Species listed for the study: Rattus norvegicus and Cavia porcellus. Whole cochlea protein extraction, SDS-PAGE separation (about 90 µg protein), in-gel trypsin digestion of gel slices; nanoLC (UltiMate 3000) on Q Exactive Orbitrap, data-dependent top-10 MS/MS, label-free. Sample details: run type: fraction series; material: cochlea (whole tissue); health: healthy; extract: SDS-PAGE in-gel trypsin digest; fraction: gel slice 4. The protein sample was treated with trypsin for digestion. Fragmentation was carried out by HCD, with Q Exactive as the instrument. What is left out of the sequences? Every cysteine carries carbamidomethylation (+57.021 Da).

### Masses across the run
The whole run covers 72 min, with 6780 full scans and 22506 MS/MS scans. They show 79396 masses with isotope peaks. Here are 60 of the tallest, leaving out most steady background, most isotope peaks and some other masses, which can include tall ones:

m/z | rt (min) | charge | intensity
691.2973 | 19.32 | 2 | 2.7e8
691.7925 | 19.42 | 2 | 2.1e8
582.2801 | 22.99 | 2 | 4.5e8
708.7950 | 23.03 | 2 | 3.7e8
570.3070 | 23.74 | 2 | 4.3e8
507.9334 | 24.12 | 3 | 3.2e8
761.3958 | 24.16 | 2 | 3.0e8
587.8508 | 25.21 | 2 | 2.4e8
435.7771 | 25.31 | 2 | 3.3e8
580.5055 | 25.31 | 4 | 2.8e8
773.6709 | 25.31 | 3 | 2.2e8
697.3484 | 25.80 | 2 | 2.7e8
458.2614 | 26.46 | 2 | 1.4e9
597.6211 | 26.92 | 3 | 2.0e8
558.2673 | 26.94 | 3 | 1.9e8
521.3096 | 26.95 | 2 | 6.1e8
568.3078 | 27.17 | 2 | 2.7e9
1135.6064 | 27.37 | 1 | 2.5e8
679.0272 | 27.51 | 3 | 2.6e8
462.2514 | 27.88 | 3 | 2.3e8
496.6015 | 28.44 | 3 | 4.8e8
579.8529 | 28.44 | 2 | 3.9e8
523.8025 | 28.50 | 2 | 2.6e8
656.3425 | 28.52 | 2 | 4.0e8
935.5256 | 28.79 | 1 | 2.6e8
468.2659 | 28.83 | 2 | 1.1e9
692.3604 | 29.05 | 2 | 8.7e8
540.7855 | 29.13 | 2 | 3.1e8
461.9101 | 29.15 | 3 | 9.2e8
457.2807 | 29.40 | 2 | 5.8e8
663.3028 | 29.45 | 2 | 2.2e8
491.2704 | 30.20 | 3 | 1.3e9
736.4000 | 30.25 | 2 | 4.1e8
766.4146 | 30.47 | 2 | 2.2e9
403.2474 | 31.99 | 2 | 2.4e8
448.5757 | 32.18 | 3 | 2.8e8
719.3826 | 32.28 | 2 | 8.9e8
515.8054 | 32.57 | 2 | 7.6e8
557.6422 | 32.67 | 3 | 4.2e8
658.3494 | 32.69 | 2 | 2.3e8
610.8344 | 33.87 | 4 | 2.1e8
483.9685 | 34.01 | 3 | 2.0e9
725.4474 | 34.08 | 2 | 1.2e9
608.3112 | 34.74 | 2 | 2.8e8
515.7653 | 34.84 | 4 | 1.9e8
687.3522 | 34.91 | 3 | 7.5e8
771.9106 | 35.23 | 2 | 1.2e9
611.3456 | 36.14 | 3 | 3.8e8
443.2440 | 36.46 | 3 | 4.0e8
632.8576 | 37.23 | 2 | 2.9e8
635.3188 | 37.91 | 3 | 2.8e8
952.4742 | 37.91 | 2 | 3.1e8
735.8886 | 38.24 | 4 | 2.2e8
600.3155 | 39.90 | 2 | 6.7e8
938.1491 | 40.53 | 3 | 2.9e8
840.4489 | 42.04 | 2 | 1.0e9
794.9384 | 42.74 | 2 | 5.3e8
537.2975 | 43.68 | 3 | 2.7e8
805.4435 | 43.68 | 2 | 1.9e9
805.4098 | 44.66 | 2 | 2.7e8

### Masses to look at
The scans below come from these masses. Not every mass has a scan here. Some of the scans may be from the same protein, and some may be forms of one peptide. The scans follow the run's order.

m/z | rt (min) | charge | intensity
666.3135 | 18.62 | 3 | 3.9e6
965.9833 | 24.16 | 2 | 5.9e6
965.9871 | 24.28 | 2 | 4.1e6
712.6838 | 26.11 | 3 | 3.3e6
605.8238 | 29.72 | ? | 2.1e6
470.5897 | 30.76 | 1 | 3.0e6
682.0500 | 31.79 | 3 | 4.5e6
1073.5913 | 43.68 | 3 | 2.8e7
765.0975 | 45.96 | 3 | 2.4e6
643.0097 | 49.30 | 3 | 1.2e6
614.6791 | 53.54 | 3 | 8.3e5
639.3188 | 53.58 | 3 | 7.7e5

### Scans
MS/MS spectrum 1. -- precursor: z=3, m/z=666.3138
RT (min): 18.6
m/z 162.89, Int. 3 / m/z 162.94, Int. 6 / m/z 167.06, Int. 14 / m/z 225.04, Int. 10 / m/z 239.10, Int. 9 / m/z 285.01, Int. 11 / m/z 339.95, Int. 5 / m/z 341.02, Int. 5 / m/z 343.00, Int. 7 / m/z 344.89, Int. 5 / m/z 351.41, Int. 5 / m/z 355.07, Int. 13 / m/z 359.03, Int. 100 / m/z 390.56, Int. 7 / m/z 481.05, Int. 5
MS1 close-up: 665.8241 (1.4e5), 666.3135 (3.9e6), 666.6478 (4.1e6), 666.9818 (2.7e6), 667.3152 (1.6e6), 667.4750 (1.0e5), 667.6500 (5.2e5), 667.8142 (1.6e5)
Fragment assignments: -
Peptide candidates:
- GASCTFAHSQEELEKFR, probability 30%
Protein: RING-type E3 ubiquitin transferase (RC3H1, H0V2Y4), if the peptide is right

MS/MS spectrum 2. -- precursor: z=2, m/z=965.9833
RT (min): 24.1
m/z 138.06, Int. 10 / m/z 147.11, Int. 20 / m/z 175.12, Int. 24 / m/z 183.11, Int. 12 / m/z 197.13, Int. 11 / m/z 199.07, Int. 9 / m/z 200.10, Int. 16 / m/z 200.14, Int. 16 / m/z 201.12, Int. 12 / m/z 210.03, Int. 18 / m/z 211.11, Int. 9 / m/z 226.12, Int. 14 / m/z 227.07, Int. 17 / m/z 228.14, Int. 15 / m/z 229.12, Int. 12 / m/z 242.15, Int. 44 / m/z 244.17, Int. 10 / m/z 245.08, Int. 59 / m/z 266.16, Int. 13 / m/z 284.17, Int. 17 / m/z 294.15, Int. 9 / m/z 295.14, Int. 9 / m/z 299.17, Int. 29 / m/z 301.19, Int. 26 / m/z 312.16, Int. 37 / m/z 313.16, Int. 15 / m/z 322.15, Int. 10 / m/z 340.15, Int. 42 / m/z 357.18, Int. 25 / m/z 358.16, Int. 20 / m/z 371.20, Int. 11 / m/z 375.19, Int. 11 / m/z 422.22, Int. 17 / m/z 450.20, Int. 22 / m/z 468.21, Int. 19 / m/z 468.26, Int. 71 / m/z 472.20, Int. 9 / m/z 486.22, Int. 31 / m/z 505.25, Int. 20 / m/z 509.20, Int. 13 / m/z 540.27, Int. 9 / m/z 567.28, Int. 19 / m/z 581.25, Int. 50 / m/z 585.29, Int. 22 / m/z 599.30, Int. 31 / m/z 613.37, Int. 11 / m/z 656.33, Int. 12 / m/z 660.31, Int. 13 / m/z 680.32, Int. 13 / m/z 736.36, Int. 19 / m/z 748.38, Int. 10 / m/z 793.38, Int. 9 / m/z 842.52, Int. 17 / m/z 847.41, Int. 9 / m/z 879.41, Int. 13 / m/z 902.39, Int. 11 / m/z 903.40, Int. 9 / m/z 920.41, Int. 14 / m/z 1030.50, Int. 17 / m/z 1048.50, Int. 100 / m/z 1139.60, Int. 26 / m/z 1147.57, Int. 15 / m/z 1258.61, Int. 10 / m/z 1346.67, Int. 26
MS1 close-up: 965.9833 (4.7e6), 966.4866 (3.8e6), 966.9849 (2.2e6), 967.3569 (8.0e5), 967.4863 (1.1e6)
Fragment assignments: [(147.11, "y1"), (1346.67, "y12"), (245.08, "b2"), (358.16, "b3"), (472.20, "b4"), (585.29, "b5"), (656.33, "b6"), (1258.61, "y11-NH3"), (227.07, "b2-H2O"), (340.15, "b3-H2O"), (567.28, "b5-H2O")]
Peptide candidates:
- DELNLADSEVDNQKRGK, probability 90%
Protein: Structural maintenance of chromosomes protein 6 (SMC6, H0VRR6)

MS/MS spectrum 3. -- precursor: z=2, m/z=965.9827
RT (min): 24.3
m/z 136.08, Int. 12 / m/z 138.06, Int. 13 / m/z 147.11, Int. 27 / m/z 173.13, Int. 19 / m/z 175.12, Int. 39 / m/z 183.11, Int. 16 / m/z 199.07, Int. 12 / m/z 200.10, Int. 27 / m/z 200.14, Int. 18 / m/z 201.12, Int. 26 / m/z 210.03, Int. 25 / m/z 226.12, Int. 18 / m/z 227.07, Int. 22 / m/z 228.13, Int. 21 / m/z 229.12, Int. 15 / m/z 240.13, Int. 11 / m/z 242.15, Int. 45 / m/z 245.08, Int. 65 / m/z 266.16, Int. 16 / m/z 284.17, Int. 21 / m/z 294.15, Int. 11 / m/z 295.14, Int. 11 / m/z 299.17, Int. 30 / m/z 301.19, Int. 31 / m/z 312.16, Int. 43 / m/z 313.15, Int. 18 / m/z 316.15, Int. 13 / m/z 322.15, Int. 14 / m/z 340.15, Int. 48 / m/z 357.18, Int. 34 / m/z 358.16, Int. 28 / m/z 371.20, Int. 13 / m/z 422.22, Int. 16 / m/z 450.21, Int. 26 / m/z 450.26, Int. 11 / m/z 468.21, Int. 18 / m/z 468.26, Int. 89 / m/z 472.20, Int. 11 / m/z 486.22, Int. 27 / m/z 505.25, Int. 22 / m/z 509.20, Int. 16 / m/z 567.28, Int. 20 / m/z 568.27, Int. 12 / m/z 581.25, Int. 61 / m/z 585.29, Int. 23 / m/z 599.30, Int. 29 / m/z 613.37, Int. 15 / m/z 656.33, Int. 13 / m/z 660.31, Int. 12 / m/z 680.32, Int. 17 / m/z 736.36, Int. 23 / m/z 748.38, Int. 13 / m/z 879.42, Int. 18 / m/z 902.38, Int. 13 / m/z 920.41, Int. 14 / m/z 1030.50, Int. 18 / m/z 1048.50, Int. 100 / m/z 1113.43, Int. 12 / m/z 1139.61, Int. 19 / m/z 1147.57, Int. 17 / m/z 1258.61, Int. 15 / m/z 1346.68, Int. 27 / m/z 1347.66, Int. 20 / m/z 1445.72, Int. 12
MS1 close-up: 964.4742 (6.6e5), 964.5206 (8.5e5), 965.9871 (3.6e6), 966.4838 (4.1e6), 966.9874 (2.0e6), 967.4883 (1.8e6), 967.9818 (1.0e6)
Same precursor as scan 2 and at about the same time. Recurring here: scan 2's b2, b3, b4, b5, b6, y1 and y12.
Fragment assignments: [(147.11, "y1"), (1346.68, "y12"), (245.08, "b2"), (358.16, "b3"), (472.20, "b4"), (585.29, "b5"), (656.33, "b6"), (1258.61, "y11-NH3"), (227.07, "b2-H2O"), (340.15, "b3-H2O"), (567.28, "b5-H2O"), (568.27, "b5-NH3"), (299.17, "NLA internal"), (316.15, "SEV internal"), (357.18, "ELN internal"), (371.20, "NQK internal")]
Peptide candidates:
- DELNLADSEVDNQKRGK, probability 90%
Protein: Structural maintenance of chromosomes protein 6 (SMC6, H0VRR6)

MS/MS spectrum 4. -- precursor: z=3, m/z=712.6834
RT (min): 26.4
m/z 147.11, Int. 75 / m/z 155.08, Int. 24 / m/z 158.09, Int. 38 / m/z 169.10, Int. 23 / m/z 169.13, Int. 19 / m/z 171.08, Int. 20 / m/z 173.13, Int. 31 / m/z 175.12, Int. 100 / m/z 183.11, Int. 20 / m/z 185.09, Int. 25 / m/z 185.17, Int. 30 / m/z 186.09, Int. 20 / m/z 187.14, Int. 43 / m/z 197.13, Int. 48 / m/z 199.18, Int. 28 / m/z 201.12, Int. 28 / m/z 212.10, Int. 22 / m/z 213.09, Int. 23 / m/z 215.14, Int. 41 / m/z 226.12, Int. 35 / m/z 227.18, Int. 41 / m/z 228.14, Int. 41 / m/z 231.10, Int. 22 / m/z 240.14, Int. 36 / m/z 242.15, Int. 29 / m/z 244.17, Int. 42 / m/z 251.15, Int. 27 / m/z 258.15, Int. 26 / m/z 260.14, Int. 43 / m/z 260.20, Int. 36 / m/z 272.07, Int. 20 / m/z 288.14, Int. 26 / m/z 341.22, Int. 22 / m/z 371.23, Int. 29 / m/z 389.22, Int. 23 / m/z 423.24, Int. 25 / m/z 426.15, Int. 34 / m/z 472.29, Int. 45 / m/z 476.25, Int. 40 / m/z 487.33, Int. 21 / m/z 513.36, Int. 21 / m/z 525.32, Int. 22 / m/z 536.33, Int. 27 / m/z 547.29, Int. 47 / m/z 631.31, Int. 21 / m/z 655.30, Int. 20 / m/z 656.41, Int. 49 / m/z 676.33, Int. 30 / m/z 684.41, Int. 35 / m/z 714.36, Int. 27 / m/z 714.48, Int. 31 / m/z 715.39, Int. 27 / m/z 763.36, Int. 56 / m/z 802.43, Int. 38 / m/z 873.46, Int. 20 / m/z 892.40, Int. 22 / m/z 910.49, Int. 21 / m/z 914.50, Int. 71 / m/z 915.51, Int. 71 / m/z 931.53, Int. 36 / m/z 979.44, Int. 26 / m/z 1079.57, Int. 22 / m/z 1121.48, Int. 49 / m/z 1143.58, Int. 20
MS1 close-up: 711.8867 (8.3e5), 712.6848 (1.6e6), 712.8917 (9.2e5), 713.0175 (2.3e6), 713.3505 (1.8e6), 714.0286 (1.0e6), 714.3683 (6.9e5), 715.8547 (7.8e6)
Fragment assignments: [(147.11, "y1"), (389.22, "y5"), (476.25, "y6"), (547.29, "y7"), (676.33, "y8"), (763.36, "y9"), (892.40, "y10"), (979.44, "y11"), (655.30, "y14++"), (215.14, "b2"), (423.24, "b4"), (536.33, "b5"), (201.12, "y2-NH3"), (258.15, "y3-NH3"), (197.13, "b2-H2O"), (910.49, "b9-H2O"), (187.14, "a2"), (186.09, "GGA internal")]
Peptide candidates:
- TLAHLFSGTQTSESEASGGGAK, probability 99%
Protein: Myosin-2 (Myh2, H0V2N7)

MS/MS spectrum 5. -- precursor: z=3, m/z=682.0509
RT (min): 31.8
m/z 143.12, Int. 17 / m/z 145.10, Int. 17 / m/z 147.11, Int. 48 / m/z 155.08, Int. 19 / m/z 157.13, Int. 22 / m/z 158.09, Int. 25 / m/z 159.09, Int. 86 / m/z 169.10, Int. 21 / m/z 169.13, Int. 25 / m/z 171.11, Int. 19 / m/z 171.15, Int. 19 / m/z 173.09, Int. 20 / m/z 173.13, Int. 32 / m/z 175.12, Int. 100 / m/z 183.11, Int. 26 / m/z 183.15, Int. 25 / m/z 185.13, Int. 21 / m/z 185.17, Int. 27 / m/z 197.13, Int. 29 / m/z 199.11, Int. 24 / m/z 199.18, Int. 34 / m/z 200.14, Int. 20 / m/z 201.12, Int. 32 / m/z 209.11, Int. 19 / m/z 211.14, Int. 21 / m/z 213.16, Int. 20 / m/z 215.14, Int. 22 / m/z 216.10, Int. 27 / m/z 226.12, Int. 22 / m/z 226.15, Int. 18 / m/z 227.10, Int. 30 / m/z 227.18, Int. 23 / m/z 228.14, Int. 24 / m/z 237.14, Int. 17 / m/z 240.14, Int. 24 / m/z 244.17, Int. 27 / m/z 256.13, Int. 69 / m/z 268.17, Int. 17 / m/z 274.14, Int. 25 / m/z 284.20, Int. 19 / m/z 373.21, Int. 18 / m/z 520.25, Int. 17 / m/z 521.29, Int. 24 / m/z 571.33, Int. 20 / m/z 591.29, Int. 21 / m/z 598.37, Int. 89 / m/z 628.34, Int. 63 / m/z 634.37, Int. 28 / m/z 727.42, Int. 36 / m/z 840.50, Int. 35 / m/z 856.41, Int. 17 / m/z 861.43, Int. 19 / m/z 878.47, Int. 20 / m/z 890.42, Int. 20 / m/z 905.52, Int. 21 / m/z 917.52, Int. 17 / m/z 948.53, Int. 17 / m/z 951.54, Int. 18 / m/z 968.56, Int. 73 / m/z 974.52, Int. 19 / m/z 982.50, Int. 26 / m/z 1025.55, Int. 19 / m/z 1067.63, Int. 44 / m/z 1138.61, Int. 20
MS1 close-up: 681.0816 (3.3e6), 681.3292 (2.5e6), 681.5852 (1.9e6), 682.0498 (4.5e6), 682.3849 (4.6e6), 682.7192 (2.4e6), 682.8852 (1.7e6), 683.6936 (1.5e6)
Fragment assignments: [(175.12, "y1"), (571.33, "y5"), (628.34, "y6"), (727.42, "y7"), (840.50, "y8"), (968.56, "y9"), (1067.63, "y10"), (274.14, "b3"), (373.21, "b4"), (158.09, "y1-NH3"), (951.54, "y9-NH3"), (256.13, "b3-H2O"), (226.12, "AGP internal"), (268.17, "PVA internal"), (284.20, "VLA internal"), (591.29, "PEHVQ internal")]
Peptide candidates:
- SSVVLAGPEHVQLVGPVAER, probability 90%
Protein: Malonate--CoA ligase ACSF3, mitochondrial (ACSF3, H0VMM0)

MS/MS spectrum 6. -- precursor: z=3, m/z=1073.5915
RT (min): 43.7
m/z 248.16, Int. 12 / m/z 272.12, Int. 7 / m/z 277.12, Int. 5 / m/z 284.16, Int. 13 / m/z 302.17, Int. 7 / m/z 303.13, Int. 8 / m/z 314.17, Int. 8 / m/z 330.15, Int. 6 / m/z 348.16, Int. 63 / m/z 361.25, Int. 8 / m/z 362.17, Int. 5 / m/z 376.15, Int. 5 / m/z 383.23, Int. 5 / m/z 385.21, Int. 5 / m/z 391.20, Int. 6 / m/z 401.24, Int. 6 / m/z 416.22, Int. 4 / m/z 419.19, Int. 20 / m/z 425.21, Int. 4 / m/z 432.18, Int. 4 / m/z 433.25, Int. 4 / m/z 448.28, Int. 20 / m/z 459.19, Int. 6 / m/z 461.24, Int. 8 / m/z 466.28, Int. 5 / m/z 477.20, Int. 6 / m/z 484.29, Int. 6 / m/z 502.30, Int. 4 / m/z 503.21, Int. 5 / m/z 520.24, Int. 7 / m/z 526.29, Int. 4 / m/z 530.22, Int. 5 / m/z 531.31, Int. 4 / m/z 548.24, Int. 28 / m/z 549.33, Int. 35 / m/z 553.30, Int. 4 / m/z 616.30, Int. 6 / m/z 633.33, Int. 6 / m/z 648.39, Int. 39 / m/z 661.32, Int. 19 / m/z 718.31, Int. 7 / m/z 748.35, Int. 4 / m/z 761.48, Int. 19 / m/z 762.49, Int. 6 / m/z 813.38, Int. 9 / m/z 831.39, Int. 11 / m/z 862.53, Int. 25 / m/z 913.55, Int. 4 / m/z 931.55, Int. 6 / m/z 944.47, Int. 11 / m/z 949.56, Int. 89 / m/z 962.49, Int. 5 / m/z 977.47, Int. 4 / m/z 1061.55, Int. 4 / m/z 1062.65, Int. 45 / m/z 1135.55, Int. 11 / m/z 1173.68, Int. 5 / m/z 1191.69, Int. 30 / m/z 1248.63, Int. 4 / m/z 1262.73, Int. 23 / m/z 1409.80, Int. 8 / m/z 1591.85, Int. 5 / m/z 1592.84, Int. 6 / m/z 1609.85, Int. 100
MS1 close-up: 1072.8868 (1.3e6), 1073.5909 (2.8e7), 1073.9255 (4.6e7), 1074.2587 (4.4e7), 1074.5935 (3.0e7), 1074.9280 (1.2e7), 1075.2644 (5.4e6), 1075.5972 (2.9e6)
Fragment assignments: -
Peptide candidates: none found

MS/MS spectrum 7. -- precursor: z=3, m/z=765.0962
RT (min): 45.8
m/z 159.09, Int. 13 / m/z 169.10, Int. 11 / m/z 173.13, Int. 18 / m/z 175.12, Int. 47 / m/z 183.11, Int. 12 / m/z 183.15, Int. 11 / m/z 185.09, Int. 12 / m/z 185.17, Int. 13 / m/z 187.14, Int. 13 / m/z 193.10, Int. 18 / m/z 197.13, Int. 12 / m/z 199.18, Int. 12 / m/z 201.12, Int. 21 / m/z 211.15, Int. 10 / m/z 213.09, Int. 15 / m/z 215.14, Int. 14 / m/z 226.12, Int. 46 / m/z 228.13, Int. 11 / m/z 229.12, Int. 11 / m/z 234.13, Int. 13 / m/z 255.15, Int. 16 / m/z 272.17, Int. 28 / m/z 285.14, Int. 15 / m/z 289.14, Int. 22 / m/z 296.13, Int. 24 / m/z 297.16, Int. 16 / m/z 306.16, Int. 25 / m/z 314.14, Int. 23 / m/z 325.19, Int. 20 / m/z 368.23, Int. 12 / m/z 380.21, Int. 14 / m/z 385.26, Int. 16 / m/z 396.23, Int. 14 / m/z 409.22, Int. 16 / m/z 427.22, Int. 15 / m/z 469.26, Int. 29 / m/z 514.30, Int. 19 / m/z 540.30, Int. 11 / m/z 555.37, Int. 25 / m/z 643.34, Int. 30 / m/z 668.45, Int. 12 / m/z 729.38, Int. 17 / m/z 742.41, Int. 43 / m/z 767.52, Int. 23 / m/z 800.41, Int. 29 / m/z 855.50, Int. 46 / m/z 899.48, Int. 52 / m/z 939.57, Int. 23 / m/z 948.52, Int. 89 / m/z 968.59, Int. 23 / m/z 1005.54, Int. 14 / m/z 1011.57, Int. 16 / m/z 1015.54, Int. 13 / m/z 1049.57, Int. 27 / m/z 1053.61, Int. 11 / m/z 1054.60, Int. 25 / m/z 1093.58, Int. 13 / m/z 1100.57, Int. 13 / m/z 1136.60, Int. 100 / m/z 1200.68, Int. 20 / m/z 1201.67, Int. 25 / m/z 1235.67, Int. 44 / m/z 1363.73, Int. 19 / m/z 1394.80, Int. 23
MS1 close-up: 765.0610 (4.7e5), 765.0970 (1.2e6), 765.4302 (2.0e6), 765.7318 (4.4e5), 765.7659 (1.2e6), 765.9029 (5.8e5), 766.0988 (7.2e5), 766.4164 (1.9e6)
Fragment assignments: [(175.12, "y1"), (272.17, "y2"), (385.26, "y3"), (514.30, "y4"), (643.34, "y5"), (742.41, "y6"), (855.50, "y7"), (968.59, "y8"), (1394.80, "y12"), (285.14, "b2"), (469.26, "b4"), (729.38, "b6"), (800.41, "b7"), (899.48, "b8"), (255.15, "y2-NH3"), (368.23, "y3-NH3"), (380.21, "b3-H2O"), (296.13, "PSE-H2O internal"), (314.14, "PSE internal"), (427.22, "PSEL internal"), (540.30, "PSELL internal")]
Peptide candidates:
- HFLAPYAVPSELLLVEEIPR, probability 99%
Protein: Malonate--CoA ligase ACSF3, mitochondrial (ACSF3, H0VMM0)

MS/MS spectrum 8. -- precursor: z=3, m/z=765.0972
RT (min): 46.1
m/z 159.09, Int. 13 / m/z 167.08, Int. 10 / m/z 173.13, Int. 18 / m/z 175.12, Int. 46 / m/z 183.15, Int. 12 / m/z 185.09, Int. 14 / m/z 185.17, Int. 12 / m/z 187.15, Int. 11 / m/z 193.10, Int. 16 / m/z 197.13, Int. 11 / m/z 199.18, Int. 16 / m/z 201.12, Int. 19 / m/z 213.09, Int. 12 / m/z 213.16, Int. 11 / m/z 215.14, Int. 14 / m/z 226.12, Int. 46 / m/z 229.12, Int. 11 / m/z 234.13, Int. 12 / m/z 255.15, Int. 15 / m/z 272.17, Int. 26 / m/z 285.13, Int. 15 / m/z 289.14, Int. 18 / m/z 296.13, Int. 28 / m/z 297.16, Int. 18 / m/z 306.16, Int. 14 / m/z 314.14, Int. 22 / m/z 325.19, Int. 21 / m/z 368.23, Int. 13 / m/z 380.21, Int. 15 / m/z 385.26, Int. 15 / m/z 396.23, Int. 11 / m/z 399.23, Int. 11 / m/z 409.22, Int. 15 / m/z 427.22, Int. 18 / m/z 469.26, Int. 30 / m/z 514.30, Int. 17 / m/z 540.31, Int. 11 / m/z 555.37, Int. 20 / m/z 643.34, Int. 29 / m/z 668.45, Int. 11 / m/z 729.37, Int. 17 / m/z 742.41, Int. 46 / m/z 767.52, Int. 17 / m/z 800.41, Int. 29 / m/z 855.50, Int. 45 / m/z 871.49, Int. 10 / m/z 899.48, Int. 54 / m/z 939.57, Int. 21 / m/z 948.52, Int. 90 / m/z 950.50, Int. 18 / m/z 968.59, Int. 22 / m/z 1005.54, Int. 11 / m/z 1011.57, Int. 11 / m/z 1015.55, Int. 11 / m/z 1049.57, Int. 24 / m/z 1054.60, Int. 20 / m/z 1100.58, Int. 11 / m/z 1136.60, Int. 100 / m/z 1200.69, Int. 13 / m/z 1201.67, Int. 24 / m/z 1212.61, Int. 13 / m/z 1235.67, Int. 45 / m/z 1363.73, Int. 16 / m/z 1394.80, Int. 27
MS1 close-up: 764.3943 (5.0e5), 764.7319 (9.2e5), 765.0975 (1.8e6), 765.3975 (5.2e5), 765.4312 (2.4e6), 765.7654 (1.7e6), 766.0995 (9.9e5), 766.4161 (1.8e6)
The same precursor as scan 7 and at about the same time. The peaks in common include scan 7's y2, y3, y4, y5, y6, y7, y8 and y12.
Fragment assignments: [(175.12, "y1"), (272.17, "y2"), (385.26, "y3"), (514.30, "y4"), (643.34, "y5"), (742.41, "y6"), (855.50, "y7"), (968.59, "y8"), (1394.80, "y12"), (948.52, "y17++"), (285.13, "b2"), (469.26, "b4"), (729.37, "b6"), (800.41, "b7"), (899.48, "b8"), (1212.61, "b11"), (1011.57, "b18++"), (255.15, "y2-NH3"), (368.23, "y3-NH3"), (380.21, "b3-H2O"), (871.49, "a8"), (167.08, "PS-H2O internal"), (185.09, "PS internal"), (185.17, "LV-CO internal"), (197.13, "VP internal"), (201.12, "VE-CO internal"), (213.16, "LV internal"), (229.12, "VE internal"), (296.13, "PSE-H2O internal"), (314.14, "PSE internal"), (427.22, "PSEL internal"), (540.31, "PSELL internal")]
Peptide candidates:
- HFLAPYAVPSELLLVEEIPR, probability 99%
Protein: Malonate--CoA ligase ACSF3, mitochondrial (ACSF3, H0VMM0)

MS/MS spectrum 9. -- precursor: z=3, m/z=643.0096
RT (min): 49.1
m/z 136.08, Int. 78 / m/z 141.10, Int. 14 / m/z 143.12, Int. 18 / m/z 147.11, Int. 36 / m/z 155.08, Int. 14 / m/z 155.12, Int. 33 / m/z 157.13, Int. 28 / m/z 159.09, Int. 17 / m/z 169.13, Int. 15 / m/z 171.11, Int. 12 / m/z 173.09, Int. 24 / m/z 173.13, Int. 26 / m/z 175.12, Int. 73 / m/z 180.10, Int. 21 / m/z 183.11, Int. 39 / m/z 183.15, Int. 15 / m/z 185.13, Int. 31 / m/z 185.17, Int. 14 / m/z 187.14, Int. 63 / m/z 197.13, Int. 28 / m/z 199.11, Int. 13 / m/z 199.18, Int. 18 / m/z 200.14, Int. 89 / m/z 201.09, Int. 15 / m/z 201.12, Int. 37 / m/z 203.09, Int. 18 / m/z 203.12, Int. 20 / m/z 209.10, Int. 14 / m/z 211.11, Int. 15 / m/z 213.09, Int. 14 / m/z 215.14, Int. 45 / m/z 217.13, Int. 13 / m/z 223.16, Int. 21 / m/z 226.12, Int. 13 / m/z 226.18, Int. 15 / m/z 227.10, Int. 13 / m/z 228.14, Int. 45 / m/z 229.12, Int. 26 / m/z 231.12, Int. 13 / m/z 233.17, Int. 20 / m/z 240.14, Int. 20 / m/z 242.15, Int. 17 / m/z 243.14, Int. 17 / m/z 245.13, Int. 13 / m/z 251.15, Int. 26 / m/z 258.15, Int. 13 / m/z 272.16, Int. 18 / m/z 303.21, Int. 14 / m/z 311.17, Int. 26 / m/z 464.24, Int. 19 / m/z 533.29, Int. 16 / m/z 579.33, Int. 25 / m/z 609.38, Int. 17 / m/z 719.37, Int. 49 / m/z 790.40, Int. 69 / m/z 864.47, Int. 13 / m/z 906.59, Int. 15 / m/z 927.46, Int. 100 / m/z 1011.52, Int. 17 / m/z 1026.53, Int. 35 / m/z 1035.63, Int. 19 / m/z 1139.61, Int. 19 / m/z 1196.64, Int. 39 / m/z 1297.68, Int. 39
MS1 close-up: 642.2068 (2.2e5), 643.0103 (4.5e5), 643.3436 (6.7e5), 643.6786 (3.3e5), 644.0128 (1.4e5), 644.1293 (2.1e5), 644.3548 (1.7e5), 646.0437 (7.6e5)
Fragment assignments: [(175.12, "y1"), (533.29, "y4"), (719.37, "y5"), (790.40, "y6"), (927.46, "y7"), (464.24, "y7++"), (1026.53, "y8"), (1139.61, "y9"), (1196.64, "y10"), (1297.68, "y11"), (228.14, "b2"), (211.11, "b2-NH3"), (311.17, "b3-H2O"), (200.14, "a2"), (240.14, "VTG-H2O internal"), (258.15, "VTG internal"), (272.16, "TGL internal"), (159.09, "imm(W)")]
Peptide candidates:
- NLTAMVTGLVHAWAWTR, probability 99%
Protein: Malonate--CoA ligase ACSF3, mitochondrial (ACSF3, H0VMM0)

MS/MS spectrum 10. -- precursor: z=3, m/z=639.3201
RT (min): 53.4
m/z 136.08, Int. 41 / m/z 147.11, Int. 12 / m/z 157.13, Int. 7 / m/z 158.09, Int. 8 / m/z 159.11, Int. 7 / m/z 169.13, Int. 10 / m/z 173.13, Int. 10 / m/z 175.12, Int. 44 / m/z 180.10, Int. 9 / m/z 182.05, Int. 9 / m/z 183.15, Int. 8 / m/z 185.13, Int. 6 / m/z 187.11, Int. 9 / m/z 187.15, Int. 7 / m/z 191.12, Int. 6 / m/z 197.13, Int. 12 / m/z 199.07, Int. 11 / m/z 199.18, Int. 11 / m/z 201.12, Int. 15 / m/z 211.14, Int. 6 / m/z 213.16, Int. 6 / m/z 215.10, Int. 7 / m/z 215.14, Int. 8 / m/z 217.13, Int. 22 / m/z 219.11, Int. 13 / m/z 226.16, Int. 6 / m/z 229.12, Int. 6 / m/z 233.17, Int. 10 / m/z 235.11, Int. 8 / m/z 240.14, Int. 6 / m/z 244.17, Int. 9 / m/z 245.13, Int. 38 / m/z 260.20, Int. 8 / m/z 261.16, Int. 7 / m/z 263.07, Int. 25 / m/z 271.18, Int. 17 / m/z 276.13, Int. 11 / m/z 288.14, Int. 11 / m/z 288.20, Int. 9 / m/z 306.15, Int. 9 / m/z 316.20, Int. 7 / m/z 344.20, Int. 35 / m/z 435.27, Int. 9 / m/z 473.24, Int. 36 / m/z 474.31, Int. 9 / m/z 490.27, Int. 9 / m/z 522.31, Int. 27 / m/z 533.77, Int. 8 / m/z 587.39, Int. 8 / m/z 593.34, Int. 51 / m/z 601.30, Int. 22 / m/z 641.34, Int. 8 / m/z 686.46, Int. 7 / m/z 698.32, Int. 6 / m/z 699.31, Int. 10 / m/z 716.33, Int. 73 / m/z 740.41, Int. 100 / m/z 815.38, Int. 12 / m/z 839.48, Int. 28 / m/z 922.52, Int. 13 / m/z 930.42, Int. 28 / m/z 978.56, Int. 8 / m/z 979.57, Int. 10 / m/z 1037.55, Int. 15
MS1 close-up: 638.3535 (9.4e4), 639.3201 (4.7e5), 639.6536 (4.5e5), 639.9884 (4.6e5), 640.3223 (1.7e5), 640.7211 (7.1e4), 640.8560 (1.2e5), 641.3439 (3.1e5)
Fragment assignments: -
Peptide candidates: no confident match

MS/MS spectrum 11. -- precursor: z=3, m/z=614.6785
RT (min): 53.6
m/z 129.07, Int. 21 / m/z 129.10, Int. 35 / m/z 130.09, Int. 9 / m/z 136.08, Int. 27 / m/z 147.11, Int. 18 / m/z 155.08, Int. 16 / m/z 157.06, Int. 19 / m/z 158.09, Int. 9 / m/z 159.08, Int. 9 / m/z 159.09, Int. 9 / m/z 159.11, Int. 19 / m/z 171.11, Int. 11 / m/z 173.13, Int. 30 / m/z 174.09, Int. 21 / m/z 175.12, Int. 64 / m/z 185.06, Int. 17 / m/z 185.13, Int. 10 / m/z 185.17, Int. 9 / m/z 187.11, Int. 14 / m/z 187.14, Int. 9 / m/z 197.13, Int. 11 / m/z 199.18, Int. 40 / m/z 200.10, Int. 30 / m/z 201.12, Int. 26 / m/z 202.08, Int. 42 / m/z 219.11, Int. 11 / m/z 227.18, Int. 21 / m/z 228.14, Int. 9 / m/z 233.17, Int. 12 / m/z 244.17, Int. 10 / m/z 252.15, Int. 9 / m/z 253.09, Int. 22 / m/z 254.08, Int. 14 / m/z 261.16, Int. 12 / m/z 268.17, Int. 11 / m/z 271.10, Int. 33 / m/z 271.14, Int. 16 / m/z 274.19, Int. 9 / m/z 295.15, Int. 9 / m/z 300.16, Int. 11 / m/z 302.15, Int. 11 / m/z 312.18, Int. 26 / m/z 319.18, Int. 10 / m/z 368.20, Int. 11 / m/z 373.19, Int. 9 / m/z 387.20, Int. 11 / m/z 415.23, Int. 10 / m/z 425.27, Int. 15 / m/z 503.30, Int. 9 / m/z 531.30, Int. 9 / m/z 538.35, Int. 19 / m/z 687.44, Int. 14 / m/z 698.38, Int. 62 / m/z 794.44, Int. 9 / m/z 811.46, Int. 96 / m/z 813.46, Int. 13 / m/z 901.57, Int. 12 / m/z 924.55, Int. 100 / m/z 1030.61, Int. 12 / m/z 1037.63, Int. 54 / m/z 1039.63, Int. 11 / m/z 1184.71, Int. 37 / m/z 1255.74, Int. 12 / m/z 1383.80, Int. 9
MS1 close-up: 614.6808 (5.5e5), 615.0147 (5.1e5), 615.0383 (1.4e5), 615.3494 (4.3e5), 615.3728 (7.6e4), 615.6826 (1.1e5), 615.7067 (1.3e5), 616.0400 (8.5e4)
Fragment assignments: [(175.12, "y1"), (312.18, "y2"), (425.27, "y3"), (538.35, "y4"), (698.38, "y5"), (811.46, "y6"), (924.55, "y7"), (1037.63, "y8"), (1184.71, "y9"), (1255.74, "y10"), (1383.80, "y12"), (202.08, "b2"), (158.09, "y1-NH3"), (295.15, "y2-NH3"), (794.44, "y6-NH3"), (185.06, "b2-NH3"), (271.10, "b3-H2O"), (174.09, "a2"), (129.07, "AG internal"), (159.11, "SV-CO internal"), (171.11, "VA internal"), (187.11, "SV internal"), (199.18, "LL-CO internal"), (200.10, "AGA internal"), (219.11, "AF internal"), (227.18, "LL internal"), (228.14, "VAG internal"), (233.17, "FL-CO internal"), (261.16, "FL internal"), (271.14, "AGAA internal"), (387.20, "LLC internal")]
Peptide candidates:
- NSSVAGAAFLLLCLLHR, probability 99%
Protein: ATP binding cassette subfamily D member 3 (ABCD3, H0UXQ6)

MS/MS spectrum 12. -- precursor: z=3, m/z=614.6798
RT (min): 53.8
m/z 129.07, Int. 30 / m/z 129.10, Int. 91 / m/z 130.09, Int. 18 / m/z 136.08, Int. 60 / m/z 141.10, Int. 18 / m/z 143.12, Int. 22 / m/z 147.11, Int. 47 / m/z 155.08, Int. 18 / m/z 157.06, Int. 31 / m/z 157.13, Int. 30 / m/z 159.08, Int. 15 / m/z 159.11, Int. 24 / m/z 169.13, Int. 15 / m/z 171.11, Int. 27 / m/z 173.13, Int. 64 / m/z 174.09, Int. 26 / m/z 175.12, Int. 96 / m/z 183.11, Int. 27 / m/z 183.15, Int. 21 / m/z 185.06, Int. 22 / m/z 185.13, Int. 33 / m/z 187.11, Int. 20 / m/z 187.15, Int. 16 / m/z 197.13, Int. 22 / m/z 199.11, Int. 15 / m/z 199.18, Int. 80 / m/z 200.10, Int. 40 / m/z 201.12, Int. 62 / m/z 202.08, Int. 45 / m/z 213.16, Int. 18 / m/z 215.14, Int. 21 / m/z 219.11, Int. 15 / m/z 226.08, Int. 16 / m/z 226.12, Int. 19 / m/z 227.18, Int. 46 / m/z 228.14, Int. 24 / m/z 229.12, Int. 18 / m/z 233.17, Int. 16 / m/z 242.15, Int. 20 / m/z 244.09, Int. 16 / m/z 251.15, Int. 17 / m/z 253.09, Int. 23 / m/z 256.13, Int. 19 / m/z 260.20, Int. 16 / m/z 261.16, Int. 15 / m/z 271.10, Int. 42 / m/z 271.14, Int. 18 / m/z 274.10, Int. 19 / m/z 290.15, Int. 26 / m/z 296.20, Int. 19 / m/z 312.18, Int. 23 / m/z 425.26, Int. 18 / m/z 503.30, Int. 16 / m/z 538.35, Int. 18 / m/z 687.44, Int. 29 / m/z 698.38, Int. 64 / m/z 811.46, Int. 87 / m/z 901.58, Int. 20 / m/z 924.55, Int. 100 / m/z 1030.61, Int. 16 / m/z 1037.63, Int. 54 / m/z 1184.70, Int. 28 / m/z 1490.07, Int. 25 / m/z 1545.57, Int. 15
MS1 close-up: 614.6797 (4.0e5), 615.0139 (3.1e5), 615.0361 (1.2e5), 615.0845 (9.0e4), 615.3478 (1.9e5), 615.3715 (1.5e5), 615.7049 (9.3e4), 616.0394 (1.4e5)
Same precursor as scan 11 and at about the same time. Shared peaks include scan 11's y2, y3, y4, y5, y6, y7, y8 and y9.
Fragment assignments: [(175.12, "y1"), (312.18, "y2"), (425.26, "y3"), (538.35, "y4"), (698.38, "y5"), (811.46, "y6"), (924.55, "y7"), (1037.63, "y8"), (1184.70, "y9"), (202.08, "b2"), (185.06, "b2-NH3"), (271.10, "b3-H2O"), (174.09, "a2"), (200.10, "AGA internal"), (228.14, "VAG internal"), (271.14, "AGAA internal"), (290.15, "AAF internal")]
Peptide candidates:
- NSSVAGAAFLLLCLLHR, probability 99%
Protein: ATP binding cassette subfamily D member 3 (ABCD3, H0UXQ6)

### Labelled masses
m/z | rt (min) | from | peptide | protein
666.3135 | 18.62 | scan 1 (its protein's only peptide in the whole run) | GASCTFAHSQEELEKFR (only a guess) | RC3H1, if the peptide is right (rests on one peptide)
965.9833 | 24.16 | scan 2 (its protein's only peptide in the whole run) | DELNLADSEVDNQKRGK | SMC6 (rests on one peptide)
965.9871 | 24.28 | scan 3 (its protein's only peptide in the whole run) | DELNLADSEVDNQKRGK | SMC6 (rests on one peptide)
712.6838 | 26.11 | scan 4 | TLAHLFSGTQTSESEASGGGAK | Myh2
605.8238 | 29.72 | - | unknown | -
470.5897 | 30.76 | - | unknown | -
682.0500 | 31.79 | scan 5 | SSVVLAGPEHVQLVGPVAER | ACSF3
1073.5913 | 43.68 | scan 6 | unknown | -
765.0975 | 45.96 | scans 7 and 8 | HFLAPYAVPSELLLVEEIPR | ACSF3
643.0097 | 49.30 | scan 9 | NLTAMVTGLVHAWAWTR | ACSF3
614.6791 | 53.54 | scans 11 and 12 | NSSVAGAAFLLLCLLHR | ABCD3
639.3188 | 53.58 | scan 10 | unknown | -

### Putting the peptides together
- Scans 5, 7, 8 and 9: 3 peptides of Malonate--CoA ligase ACSF3, mitochondrial (ACSF3, H0VMM0). These scans cover residues 148-167, 224-240 and 544-563 of its 598 residues.